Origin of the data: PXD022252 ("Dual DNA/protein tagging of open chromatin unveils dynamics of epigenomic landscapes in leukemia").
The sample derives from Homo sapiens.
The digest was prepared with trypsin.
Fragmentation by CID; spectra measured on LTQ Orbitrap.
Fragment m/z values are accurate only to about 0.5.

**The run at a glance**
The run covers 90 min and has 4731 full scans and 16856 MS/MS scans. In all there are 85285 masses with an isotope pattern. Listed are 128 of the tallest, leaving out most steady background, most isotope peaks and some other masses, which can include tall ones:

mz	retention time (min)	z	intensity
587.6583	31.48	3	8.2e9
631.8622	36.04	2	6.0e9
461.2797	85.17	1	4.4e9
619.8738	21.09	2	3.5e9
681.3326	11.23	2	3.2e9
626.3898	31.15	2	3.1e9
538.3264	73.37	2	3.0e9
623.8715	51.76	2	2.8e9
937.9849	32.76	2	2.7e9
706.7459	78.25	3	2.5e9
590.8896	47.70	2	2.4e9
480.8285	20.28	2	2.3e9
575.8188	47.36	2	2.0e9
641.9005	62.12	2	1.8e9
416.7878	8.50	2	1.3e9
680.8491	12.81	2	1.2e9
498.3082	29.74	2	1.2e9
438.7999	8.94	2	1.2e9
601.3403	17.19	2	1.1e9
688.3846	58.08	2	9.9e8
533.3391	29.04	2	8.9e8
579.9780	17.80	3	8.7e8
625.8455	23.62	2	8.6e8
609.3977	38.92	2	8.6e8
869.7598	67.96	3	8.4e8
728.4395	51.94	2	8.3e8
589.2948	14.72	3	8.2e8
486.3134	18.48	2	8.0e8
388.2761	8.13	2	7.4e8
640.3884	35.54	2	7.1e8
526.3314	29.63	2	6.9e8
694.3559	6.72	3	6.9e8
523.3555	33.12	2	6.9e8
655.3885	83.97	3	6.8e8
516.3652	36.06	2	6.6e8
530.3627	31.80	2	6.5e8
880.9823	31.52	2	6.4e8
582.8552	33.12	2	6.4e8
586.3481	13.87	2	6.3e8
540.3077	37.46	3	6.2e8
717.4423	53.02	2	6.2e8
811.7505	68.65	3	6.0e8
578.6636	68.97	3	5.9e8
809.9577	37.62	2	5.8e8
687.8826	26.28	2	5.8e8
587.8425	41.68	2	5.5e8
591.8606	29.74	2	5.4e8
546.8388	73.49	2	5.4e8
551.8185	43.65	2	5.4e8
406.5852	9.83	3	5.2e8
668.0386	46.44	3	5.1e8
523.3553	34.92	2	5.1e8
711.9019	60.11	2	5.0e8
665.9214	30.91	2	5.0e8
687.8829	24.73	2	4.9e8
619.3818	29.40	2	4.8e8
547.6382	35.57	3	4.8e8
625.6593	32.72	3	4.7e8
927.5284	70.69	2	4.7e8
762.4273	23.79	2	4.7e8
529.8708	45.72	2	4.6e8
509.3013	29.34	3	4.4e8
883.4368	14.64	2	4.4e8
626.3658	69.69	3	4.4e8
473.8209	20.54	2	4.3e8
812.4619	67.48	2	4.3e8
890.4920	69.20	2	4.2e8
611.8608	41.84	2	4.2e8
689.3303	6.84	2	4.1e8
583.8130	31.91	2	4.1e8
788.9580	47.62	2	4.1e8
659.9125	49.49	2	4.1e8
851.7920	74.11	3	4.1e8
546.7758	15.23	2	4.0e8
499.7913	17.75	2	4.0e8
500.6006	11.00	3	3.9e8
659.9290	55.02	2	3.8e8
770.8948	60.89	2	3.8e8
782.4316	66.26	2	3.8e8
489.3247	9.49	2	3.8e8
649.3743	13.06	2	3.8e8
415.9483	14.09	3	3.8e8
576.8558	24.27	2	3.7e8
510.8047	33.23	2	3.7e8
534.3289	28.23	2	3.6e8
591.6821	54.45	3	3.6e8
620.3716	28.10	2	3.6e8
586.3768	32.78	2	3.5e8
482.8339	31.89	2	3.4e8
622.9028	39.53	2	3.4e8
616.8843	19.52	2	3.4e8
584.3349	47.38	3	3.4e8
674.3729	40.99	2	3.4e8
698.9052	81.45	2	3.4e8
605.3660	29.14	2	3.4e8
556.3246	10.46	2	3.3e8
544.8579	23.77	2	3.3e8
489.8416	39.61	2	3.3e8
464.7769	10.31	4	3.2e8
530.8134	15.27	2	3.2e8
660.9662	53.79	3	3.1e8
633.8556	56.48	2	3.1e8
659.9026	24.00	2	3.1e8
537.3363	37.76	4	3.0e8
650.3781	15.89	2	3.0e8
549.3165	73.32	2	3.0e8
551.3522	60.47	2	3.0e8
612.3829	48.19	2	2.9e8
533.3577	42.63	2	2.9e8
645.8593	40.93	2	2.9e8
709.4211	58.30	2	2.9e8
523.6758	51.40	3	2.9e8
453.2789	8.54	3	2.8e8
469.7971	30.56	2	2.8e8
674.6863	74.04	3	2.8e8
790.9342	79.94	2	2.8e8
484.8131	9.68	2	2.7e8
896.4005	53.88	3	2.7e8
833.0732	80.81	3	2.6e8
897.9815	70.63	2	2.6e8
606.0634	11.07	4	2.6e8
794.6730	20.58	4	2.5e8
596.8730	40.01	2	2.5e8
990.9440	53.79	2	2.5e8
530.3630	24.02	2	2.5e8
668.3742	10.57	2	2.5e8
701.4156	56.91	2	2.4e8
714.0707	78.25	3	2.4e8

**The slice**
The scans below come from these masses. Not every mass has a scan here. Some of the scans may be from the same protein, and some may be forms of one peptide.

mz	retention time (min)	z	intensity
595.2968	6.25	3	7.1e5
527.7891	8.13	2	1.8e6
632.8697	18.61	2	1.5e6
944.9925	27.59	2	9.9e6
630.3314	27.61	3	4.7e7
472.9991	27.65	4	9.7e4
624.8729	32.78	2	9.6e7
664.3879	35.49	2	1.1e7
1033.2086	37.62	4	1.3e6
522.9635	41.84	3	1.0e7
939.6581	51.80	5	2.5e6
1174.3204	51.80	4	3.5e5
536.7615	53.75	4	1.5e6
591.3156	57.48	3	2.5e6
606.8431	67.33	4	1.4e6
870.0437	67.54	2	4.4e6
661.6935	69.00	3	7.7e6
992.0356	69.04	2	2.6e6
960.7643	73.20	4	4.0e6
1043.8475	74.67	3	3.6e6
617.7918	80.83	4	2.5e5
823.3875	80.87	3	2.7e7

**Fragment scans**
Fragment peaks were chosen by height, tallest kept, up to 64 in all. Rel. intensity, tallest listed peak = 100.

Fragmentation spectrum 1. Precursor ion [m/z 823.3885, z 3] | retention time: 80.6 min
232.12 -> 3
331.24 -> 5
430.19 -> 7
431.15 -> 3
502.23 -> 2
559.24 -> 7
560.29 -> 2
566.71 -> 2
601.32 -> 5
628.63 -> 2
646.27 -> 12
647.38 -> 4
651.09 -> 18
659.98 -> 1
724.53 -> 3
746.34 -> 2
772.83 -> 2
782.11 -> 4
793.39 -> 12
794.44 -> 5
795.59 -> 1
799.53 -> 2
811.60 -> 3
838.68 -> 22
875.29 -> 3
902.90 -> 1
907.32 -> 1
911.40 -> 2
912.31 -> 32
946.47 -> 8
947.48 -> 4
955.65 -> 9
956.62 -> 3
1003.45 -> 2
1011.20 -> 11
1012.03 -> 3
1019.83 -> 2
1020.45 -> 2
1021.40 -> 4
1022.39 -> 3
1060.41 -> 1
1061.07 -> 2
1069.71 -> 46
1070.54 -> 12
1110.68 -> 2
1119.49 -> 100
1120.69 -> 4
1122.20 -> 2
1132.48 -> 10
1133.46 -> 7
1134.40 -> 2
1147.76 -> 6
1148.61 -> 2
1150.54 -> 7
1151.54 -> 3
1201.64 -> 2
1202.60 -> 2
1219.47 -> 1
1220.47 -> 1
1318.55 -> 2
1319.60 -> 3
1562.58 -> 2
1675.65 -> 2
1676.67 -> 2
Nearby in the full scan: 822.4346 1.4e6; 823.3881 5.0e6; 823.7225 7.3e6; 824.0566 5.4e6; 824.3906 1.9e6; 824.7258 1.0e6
Leading candidate: [+229.1629]-EEEEEAGESVEDIFSEVVGR - 99%
Fragment annotation:
1119.49  b18²⁺
1069.71  b17²⁺
912.31  b14²⁺
838.68  b13²⁺
651.09  b10-H2O²⁺
793.39  y7
646.27  y6
1011.20  b16-H2O²⁺
1132.48  b8
955.65  b15²⁺
946.47  b6
559.24  y5
1150.54  y10
430.19  y4
1133.46  b8 isotope
1147.76  b19²⁺
794.44  y7 isotope
1021.40  y9
782.11  b12²⁺
647.38  y6 isotope
947.48  b6 isotope
875.29  b5
1151.54  y10 isotope
232.12  y2
1022.39  y9 isotope
1319.60  y12-NH3
1676.67  b13 isotope
560.29  y5 isotope
1675.65  b13
746.34  b4
1562.58  b12

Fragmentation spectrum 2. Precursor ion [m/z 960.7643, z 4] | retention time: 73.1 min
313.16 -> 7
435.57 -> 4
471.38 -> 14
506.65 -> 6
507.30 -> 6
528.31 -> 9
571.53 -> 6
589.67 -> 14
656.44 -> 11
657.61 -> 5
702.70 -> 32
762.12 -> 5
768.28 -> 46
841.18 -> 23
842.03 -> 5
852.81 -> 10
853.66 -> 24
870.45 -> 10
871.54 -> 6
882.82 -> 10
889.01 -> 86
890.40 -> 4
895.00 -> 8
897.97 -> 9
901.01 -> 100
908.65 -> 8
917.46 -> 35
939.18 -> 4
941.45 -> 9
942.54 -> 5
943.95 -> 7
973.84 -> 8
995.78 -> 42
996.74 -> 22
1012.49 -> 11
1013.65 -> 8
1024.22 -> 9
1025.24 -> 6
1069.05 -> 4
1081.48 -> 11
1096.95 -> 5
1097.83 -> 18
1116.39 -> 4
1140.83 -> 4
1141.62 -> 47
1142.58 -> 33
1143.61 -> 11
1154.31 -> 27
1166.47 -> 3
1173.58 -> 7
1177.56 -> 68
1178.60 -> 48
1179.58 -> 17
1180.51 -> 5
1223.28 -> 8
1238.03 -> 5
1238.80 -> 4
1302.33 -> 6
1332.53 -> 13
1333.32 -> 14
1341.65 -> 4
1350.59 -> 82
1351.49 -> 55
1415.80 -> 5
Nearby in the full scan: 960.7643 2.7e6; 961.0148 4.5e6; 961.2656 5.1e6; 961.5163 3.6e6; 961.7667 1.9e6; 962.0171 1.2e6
Leading candidate: [+229.1629]-ETELPAAAEPGAENALTLQGLK[+229.1629]PDTAYDLQVR - 99%
Fragment annotation:
1350.59  y23²⁺
1177.56  y10
1178.60  y10 isotope
1141.62  b9
768.28  y11²⁺
995.78  b18-H2O²⁺
917.46  y14²⁺
1142.58  b9 isotope
702.70  b4
841.18  b15²⁺
471.38  b7²⁺
589.67  y10²⁺ or b3
1332.53  b22²⁺
1012.49  b8
870.45  b6
941.45  b7
1024.22  y16²⁺
973.84  y15²⁺
1013.65  b8 isotope
1173.58  y19²⁺
871.54  b6 isotope
1238.03  y20²⁺
942.54  b7 isotope
939.18  b17-H2O²⁺
1116.39  y18²⁺

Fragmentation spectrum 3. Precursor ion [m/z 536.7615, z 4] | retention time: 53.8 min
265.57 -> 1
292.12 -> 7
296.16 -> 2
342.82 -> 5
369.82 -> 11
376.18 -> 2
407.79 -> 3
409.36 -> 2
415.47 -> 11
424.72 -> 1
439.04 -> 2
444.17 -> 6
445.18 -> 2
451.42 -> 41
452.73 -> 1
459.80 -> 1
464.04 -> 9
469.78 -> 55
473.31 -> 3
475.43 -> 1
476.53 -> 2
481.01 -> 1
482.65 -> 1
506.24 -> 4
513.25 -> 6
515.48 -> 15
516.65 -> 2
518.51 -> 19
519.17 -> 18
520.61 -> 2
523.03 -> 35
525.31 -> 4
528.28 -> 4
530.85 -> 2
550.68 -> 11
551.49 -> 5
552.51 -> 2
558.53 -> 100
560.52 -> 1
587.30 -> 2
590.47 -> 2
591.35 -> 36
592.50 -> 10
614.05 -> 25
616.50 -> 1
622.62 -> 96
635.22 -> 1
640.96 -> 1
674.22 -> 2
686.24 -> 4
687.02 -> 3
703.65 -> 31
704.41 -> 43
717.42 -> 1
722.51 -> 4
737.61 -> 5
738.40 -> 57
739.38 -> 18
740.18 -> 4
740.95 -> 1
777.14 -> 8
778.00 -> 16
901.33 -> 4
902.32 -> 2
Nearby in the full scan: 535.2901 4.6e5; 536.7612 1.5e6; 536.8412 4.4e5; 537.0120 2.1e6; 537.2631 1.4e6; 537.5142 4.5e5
Leading candidate: [+229.1629]-DVFFYQADDEHYIPR - 99%
Fragment annotation:
558.53  y9²⁺
622.62  y10²⁺
738.40  b4
469.78  y11³⁺
451.42  b5²⁺
591.35  b3
523.03  y8²⁺
703.65  y11²⁺
739.38  b4 isotope
515.48  b6²⁺
415.47  y10³⁺
550.68  b7²⁺
369.82  b4²⁺
592.50  b3 isotope
444.17  b2
901.33  b5
407.79  y6²⁺
902.32  b5 isotope
445.18  b2 isotope

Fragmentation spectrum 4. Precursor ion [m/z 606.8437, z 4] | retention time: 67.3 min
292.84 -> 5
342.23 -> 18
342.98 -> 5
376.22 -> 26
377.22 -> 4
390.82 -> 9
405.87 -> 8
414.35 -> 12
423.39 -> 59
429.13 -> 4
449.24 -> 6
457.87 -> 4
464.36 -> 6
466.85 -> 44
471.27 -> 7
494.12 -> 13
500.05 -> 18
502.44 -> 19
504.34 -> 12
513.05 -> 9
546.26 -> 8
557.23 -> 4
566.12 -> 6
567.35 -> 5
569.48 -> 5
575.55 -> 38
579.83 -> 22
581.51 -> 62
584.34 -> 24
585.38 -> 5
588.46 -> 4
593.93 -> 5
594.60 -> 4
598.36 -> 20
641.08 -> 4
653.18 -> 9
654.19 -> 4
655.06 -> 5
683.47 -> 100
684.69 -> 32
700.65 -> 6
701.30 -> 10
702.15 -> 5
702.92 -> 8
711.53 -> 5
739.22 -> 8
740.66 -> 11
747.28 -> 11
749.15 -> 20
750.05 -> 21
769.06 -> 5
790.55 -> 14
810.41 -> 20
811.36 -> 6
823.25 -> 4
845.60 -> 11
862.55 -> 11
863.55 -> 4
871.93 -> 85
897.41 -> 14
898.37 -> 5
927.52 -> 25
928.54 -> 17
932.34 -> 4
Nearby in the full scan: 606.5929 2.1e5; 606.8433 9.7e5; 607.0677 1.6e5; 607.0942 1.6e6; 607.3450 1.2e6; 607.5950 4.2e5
Leading candidate: [+229.1629]-QILVPFPPQTAASPDEQK[+229.1629] - 99%
Fragment annotation:
683.47  b4
871.93  y14²⁺
423.39  y5²⁺
466.85  y6²⁺
376.22  y1
927.52  b6
584.34  b3
502.44  y7²⁺
928.54  b6 isotope
790.55  b13²⁺
504.34  y2
862.55  y14-H2O²⁺
701.30  y11²⁺
471.27  b2
711.53  b11²⁺
585.38  b3 isotope
377.22  y1 isotope
588.46  y9²⁺

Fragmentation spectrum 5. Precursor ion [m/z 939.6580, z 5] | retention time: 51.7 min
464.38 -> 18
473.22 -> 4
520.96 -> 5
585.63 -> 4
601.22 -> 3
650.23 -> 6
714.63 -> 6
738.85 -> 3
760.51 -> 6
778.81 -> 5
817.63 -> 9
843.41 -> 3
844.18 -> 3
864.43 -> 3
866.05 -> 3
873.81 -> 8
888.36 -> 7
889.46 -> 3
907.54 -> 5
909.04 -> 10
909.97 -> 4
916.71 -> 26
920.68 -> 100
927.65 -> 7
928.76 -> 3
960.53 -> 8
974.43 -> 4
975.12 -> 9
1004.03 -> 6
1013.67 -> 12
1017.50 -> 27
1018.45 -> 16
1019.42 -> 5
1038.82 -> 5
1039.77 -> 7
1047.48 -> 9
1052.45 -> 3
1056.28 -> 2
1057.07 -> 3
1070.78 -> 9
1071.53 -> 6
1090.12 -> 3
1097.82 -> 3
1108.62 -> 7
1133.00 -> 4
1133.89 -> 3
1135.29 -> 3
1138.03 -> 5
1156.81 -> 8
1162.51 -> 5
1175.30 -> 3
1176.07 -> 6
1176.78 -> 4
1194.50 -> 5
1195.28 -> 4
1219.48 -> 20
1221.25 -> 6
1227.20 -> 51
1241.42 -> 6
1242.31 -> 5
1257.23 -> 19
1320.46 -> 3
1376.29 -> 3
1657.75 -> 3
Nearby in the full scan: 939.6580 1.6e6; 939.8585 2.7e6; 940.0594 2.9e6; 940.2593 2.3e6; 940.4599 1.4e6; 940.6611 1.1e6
Leading candidate: [+229.1629]-EEISEAEPGGGSLGDGRPPEESAHEMMEEEEEIPK[+229.1629]PK[+229.1629] - 99%
Fragment annotation:
1017.50  b7
916.71  b25³⁺
464.38  y4²⁺
1018.45  b7 isotope
1013.67  y22³⁺
909.04  y11²⁺
1070.78  y24³⁺
817.63  b5
960.53  b26³⁺
927.65  y4
888.36  b6
714.63  y8²⁺
520.96  y5²⁺
473.22  y2
1097.82  b20²⁺
889.46  b6 isotope
1657.75  b15
601.22  b3
928.76  y4 isotope

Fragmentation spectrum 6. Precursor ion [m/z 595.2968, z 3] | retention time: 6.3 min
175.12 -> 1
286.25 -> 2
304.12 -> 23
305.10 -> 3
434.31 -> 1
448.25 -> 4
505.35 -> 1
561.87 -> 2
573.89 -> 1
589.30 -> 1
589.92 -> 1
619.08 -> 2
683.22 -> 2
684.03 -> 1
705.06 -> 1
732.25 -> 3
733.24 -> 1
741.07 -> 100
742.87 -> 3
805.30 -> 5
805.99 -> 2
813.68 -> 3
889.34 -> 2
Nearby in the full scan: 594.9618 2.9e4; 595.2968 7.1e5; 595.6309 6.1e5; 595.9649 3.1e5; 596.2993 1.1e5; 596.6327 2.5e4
Leading candidate: [+229.1629]-ERGPPEGGLNEDER - 99%
Fragment annotation:
741.07  b12²⁺
304.12  y2
805.30  b13²⁺
448.25  b6²⁺
619.08  b10²⁺
683.22  b11²⁺
561.87  b9²⁺
889.34  y8

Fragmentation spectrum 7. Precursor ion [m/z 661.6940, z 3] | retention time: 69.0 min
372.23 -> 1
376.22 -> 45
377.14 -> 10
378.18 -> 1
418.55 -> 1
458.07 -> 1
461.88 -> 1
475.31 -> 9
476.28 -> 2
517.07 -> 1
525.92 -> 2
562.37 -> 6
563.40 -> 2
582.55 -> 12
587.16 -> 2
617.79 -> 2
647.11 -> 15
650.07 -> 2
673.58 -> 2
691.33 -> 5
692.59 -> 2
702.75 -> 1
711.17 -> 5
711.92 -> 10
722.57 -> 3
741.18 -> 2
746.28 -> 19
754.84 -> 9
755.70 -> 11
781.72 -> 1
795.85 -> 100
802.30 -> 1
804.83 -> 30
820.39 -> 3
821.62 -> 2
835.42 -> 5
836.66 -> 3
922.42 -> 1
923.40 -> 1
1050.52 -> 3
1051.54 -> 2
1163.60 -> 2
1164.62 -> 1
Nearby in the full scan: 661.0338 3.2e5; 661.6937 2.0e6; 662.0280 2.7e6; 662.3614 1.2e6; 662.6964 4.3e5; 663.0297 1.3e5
Leading candidate: [+229.1629]-YEEALSQLEESVK[+229.1629] - 99%
Fragment annotation:
795.85  y12²⁺
376.22  y1
804.83  b12²⁺
746.28  b11-H2O²⁺ or b11-NH3²⁺
647.11  b9²⁺
582.55  b8²⁺
377.14  y1 isotope
754.84  b11²⁺
475.31  y2
562.37  y3
835.42  b5
691.33  y4
820.39  y5
1050.52  b7
476.28  y2 isotope
525.92  b7²⁺
1163.60  b8
1051.54  b7 isotope
563.40  y3 isotope
1164.62  b8 isotope
922.42  b6

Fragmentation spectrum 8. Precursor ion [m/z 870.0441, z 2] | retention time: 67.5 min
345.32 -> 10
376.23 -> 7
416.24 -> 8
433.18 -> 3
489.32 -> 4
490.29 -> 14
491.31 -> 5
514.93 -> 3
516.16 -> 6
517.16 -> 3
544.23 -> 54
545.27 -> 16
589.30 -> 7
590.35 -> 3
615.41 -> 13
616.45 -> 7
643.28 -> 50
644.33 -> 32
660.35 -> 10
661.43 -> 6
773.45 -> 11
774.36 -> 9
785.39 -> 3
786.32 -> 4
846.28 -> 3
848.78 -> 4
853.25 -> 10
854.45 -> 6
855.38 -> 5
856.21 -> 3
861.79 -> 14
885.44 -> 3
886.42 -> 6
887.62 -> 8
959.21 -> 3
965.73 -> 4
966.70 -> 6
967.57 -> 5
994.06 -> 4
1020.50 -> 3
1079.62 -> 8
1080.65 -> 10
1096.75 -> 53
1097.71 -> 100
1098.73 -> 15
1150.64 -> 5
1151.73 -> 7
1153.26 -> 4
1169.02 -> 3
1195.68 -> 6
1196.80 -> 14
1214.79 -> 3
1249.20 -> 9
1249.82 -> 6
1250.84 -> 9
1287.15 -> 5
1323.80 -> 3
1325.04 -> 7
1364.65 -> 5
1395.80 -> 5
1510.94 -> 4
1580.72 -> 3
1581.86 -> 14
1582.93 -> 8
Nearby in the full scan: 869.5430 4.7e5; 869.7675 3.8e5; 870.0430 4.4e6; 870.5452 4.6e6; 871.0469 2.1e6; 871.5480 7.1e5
Leading candidate: [+229.1629]-DAQVPIILAVNK[+229.1629] - 99%
Fragment annotation:
544.23  b3
1096.75  y8
643.28  b4
545.27  b3 isotope
490.29  y2
615.41  a4
773.45  y5
660.35  y4
345.32  b1
1079.62  b8
416.24  b2
376.23  y1
589.30  y3
1195.68  y9
1249.82  b10
516.16  a3
661.43  y4 isotope
491.31  y2 isotope
1150.64  b9
1323.80  y10
590.35  y3 isotope

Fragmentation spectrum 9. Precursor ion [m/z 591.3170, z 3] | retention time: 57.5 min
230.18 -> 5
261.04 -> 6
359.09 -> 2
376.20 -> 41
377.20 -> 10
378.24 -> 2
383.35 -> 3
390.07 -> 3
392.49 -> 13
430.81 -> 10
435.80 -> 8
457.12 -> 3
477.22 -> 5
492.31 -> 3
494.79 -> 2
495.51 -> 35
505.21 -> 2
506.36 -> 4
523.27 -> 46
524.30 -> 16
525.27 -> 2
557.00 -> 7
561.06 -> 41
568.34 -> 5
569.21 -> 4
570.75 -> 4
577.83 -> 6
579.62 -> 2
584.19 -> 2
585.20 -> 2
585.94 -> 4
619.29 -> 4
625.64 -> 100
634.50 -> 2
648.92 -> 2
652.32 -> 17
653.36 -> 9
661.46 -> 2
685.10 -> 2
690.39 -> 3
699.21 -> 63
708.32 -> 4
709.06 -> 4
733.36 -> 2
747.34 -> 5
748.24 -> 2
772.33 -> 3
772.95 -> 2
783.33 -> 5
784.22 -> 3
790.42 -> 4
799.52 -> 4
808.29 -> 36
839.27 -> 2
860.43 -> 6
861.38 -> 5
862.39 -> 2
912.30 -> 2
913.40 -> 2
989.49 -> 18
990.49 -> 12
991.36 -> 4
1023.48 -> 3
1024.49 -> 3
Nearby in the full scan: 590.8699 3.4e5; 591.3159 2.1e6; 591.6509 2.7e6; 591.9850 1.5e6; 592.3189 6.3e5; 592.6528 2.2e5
Leading candidate: [+229.1629]-EPQYLEMEFK[+229.1629] - 99%
Fragment annotation:
625.64  b8²⁺
699.21  b9²⁺
523.27  y2
561.06  b7²⁺
376.20  y1
495.51  b6²⁺
989.49  b6
652.32  y3
524.30  y2 isotope
392.49  y4²⁺
990.49  b6 isotope
377.20  y1 isotope
430.81  b5²⁺
653.36  y3 isotope
860.43  b5
747.34  b4
783.33  y4
784.22  y4 isotope
748.24  b4 isotope
584.19  b3

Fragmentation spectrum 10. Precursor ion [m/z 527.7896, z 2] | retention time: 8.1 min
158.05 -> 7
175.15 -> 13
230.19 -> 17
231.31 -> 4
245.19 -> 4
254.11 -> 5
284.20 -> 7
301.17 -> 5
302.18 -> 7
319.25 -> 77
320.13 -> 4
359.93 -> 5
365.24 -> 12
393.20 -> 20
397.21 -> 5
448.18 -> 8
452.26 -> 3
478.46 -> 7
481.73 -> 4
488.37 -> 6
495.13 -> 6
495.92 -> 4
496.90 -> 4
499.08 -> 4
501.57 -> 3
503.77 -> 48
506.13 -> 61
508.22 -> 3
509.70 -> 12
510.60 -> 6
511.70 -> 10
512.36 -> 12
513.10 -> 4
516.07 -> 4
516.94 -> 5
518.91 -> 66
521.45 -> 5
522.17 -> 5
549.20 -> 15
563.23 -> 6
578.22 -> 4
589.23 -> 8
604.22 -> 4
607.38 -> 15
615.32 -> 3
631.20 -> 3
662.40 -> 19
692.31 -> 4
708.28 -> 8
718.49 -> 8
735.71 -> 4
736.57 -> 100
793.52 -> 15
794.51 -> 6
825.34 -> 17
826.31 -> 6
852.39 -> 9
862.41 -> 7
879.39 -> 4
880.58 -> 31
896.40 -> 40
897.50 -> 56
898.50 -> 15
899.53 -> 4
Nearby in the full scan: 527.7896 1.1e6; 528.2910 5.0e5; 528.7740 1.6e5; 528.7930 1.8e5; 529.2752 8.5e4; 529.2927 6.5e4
Leading candidate: [+229.1629]-YLTEGSR - 99%
Fragment annotation:
736.57  b4
319.25  y3
518.91  precursor-H2O²⁺
506.13  b2
880.58  b6
393.20  b1
662.40  y6
607.38  b3
549.20  y5
793.52  b5
175.15  y1
365.24  a1
718.49  b4-H2O
589.23  b3-H2O
448.18  y4
862.41  b6-H2O
158.05  y1-NH3
478.46  a2
302.18  y3-NH3
488.37  b2-H2O
794.51  b5 isotope
301.17  y3-H2O
245.19  y2-NH3

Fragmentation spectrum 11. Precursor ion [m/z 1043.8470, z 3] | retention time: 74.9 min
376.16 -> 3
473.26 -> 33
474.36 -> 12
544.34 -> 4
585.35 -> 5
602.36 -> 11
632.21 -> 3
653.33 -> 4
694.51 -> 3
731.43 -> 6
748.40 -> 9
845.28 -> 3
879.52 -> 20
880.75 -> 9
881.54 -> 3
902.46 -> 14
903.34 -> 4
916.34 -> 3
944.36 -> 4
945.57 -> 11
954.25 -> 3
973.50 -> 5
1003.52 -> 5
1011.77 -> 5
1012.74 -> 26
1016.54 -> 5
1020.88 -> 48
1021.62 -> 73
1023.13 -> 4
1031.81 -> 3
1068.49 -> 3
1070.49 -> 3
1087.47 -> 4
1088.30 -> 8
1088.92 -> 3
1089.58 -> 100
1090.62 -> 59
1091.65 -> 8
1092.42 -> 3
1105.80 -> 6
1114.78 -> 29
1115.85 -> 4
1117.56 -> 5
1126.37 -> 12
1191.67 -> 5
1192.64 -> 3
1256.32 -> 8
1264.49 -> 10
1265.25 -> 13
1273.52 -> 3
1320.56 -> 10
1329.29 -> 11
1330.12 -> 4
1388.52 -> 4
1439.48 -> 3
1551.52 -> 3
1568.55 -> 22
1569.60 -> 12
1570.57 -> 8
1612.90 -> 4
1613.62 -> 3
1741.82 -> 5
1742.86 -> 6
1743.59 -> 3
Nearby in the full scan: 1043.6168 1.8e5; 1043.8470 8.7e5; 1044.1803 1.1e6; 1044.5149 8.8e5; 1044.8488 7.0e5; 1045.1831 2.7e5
Leading candidate: [+229.1629]-LLEYMPLPPEEAEN[+0.9840]GENAGNEEPK[+229.1629] - 95%
Fragment annotation:
1089.58  b7
1090.62  b7 isotope
1020.88  y17²⁺
473.26  y2
1114.78  b18²⁺
879.52  b5
902.46  y6
1126.37  y19²⁺
474.36  y2 isotope
1329.29  b22²⁺
602.36  y3
1320.56  b22-H2O²⁺ or b22-NH3²⁺
748.40  b4
731.43  y4
1742.86  b13 isotope
973.50  y7
1741.82  b13
1087.47  y8
903.34  y6 isotope
1612.90  b12
544.34  y8²⁺
1388.52  y11
376.16  y1
1068.49  y18-H2O²⁺
845.28  y5

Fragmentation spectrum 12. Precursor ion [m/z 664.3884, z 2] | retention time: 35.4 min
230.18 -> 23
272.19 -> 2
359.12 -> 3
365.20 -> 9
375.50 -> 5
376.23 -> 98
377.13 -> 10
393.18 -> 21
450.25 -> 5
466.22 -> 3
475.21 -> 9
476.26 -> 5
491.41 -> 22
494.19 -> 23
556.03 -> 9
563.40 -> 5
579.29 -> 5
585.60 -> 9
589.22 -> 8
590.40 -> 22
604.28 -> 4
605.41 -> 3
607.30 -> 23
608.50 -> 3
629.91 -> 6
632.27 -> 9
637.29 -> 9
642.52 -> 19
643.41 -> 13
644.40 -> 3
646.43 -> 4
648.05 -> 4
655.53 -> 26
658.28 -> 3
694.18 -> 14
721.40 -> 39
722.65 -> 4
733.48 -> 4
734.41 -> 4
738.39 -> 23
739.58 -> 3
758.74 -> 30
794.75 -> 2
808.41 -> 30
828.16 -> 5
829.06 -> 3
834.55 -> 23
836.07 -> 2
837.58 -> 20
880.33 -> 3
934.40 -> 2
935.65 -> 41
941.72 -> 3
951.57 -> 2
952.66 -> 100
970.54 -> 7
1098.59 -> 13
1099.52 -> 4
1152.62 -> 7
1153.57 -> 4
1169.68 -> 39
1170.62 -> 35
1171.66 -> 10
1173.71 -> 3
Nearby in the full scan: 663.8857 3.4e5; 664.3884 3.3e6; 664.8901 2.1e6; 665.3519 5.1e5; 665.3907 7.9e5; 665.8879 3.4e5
Leading candidate: [+229.1629]-YTIMVDK[+229.1629] - 99%
Fragment annotation:
952.66  b6
376.23  y1
935.65  y6
721.40  y4
655.53  precursor-H2O²⁺
607.30  b3
738.39  b4
834.55  y5
494.19  b2
491.41  y2
590.40  y3
393.18  b1
837.58  b5
377.13  y1 isotope
365.20  a1
589.22  b3-H2O
579.29  a3
739.58  b4 isotope
466.22  a2
934.40  b6-H2O

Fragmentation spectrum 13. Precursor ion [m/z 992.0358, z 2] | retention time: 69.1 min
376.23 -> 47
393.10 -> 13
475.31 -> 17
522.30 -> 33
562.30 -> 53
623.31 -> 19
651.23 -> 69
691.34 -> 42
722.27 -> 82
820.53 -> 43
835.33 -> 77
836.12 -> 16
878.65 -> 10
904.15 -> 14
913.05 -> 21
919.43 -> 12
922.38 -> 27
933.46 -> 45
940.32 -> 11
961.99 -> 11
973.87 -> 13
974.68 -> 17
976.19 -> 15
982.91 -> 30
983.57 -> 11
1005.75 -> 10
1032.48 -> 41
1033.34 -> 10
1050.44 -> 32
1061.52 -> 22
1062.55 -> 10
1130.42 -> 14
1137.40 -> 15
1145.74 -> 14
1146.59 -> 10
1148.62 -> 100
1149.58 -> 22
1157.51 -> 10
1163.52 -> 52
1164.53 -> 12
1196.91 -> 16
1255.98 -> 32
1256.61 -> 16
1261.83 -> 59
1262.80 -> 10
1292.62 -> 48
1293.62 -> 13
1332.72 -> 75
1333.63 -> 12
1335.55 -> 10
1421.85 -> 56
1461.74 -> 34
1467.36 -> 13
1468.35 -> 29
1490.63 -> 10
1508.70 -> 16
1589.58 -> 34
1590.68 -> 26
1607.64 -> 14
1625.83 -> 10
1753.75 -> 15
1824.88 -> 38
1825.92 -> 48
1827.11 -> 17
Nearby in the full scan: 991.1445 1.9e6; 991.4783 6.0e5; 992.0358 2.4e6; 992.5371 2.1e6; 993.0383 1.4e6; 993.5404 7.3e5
The same neutral mass as scan 7, in a different charge state and at about the same time. Shared peaks include that scan's b6, b7, b8, y1, y2, y3, y4 and y5.
Leading candidate: [+229.1629]-YEEALSQLEESVK[+229.1629] - 99%
Fragment annotation:
1148.62  y8
722.27  b4
835.33  b5
1332.72  y10
651.23  b3
1261.83  y9
562.30  y3
1163.52  b8
1292.62  b9
376.23  y1
933.46  y6
820.53  y5
691.34  y4
1032.48  b7-H2O
1461.74  y11
522.30  b2
1050.44  b7
982.91  precursor-H2O²⁺
922.38  b6
1061.52  y7
1149.58  y8 isotope
623.31  a3
475.31  y2
1508.70  b11
1607.64  b12
393.10  b1
1293.62  b9 isotope
1333.63  y10 isotope
1164.53  b8 isotope
1062.55  y7 isotope
1033.34  b7-H2O isotope
1262.80  y9 isotope
1490.63  b11-H2O

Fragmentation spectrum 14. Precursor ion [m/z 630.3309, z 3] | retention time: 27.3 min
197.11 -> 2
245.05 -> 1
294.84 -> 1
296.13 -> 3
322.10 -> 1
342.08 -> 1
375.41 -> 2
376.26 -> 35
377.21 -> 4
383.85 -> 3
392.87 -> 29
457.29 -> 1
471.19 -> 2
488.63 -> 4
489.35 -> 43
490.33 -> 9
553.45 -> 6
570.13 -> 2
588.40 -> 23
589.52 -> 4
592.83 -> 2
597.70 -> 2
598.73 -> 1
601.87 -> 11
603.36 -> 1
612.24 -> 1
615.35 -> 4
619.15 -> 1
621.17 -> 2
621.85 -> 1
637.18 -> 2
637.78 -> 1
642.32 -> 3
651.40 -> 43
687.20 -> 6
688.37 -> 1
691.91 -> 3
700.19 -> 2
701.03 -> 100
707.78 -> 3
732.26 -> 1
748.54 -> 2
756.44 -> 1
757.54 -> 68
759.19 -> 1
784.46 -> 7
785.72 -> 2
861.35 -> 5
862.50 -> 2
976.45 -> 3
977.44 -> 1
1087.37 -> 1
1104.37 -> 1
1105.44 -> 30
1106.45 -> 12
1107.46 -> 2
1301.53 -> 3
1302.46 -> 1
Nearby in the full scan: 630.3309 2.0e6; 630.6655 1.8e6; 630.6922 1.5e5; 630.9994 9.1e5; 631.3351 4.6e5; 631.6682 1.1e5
Leading candidate: [+229.1629]-EDEEEDEPVVIK[+229.1629] - 99%
Fragment annotation:
701.03  b10²⁺
757.54  b11²⁺
489.35  y2
651.40  b9²⁺
376.26  y1
1105.44  b7
392.87  y5²⁺
588.40  y3
1106.45  b7 isotope
601.87  b8²⁺
490.33  y2 isotope
784.46  y5
553.45  b7²⁺
861.35  b5
377.21  y1 isotope
488.63  b6²⁺
589.52  y3 isotope
691.91  b10-H2O²⁺
976.45  b6
642.32  b9-H2O²⁺
1301.53  b9
862.50  b5 isotope
1302.46  b9 isotope
977.44  b6 isotope

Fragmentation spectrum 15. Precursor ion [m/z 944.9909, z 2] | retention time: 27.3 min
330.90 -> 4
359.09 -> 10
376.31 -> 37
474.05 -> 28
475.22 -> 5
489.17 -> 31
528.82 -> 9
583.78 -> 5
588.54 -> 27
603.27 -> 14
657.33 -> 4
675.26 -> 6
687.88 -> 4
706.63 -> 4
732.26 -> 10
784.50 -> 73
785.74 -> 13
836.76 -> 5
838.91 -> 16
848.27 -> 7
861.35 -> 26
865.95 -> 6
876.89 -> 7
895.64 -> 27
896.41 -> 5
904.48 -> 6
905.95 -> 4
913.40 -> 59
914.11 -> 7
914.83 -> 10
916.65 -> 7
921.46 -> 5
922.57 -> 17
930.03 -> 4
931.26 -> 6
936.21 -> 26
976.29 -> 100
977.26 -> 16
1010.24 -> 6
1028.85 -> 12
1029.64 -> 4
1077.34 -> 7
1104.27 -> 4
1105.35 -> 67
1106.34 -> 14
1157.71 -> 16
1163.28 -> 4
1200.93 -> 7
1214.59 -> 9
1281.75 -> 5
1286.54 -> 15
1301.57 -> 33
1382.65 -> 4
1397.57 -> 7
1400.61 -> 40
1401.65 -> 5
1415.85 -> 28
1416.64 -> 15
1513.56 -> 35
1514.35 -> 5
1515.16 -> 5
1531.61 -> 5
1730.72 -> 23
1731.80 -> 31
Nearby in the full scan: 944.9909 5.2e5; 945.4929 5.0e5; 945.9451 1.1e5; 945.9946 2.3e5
The same neutral mass as scan 14, in a different charge state and at about the same time. Recurring here: that scan's b5, b6, b7, b9, y1, y2, y3 and y5.
Leading candidate: [+229.1629]-EDEEEDEPVVIK[+229.1629] - 99%
Fragment annotation:
976.29  b6
784.50  y5
1105.35  b7
913.40  y6
1400.61  b10
376.31  y1
1513.56  b11
1301.57  b9
489.17  y2
1415.85  y10
474.05  b2
588.54  y3
895.64  y6-H2O
936.21  precursor-H2O²⁺
861.35  b5
1157.71  y8
977.26  b6 isotope
1286.54  y9
603.27  b3
1106.34  b7 isotope
1028.85  y7
732.26  b4
359.09  b1
1397.57  y10-H2O
1077.34  a7
1401.65  b10 isotope
475.22  b2 isotope
1382.65  b10-H2O

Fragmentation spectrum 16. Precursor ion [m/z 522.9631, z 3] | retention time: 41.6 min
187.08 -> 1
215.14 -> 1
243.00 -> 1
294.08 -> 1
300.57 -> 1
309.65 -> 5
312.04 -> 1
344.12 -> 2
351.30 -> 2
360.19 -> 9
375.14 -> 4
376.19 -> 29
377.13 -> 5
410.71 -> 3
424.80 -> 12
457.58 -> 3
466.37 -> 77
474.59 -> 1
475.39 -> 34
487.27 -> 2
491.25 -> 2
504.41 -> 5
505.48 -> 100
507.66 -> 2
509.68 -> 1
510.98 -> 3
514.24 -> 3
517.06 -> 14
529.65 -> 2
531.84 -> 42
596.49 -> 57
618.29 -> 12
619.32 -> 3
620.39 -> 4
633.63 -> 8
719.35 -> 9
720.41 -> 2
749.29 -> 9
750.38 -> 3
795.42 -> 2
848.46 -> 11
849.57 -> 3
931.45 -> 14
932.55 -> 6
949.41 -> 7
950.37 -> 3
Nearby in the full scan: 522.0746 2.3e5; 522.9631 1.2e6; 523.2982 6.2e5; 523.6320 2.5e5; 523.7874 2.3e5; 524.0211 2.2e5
Leading candidate: [+229.1629]-DFQEVTLEK[+229.1629] - 99%
Fragment annotation:
505.48  y2
466.37  b6-H2O²⁺
596.49  b8²⁺
531.84  b7²⁺
475.39  b6²⁺
376.19  y1
931.45  b6-H2O
517.06  precursor-H2O³⁺
424.80  b5²⁺
618.29  y3
848.46  b5
749.29  b4
719.35  y4
360.19  y4²⁺
949.41  b6
932.55  b6-H2O isotope
377.13  y1 isotope
309.65  y3²⁺
620.39  b3
375.14  b4²⁺
750.38  b4 isotope
950.37  b6 isotope
619.32  y3 isotope
849.57  b5 isotope
720.41  y4 isotope

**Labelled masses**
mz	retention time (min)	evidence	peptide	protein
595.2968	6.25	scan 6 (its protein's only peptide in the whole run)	[+229.1629]-ERGPPEGGLNEDER	ABL1 (rests on one peptide)
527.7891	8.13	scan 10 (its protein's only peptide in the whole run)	[+229.1629]-YLTEGSR	NFAT5 (rests on one peptide)
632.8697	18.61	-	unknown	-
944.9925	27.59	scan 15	[+229.1629]-EDEEEDEPVVIK[+229.1629]	TPX2
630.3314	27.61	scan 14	[+229.1629]-EDEEEDEPVVIK[+229.1629]	TPX2
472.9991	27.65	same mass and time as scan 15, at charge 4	[+229.1629]-EDEEEDEPVVIK[+229.1629]	TPX2
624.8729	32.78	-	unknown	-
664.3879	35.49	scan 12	[+229.1629]-YTIMVDK[+229.1629]	NCAPD3
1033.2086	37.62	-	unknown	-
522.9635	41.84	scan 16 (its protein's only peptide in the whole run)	[+229.1629]-DFQEVTLEK[+229.1629]	CIAO3 (or a close relative) (rests on one peptide)
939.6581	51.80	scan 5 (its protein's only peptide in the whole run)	[+229.1629]-EEISEAEPGGGSLGDGRPPEESAHEMMEEEEEIPK[+229.1629]PK[+229.1629]	GSPT1 (rests on one peptide)
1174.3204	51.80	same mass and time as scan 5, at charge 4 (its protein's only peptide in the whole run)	[+229.1629]-EEISEAEPGGGSLGDGRPPEESAHEMMEEEEEIPK[+229.1629]PK[+229.1629]	GSPT1 (rests on one peptide)
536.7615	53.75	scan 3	[+229.1629]-DVFFYQADDEHYIPR	TUBG1 (or a close relative)
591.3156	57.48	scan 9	[+229.1629]-EPQYLEMEFK[+229.1629]	INTS1
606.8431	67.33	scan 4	[+229.1629]-QILVPFPPQTAASPDEQK[+229.1629]	POLR3E
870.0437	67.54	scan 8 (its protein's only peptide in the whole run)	[+229.1629]-DAQVPIILAVNK[+229.1629]	MTIF2 (rests on one peptide)
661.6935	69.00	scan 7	[+229.1629]-YEEALSQLEESVK[+229.1629]	DDX51
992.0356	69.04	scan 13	[+229.1629]-YEEALSQLEESVK[+229.1629]	DDX51
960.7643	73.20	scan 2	[+229.1629]-ETELPAAAEPGAENALTLQGLK[+229.1629]PDTAYDLQVR	PTPRS
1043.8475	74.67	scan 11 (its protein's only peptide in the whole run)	[+229.1629]-LLEYMPLPPEEAEN[+0.9840]GENAGNEEPK[+229.1629]	API5 (rests on one peptide)
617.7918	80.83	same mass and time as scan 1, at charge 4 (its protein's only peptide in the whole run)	[+229.1629]-EEEEEAGESVEDIFSEVVGR	DDX54 (rests on one peptide)
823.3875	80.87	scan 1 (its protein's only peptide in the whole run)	[+229.1629]-EEEEEAGESVEDIFSEVVGR	DDX54 (rests on one peptide)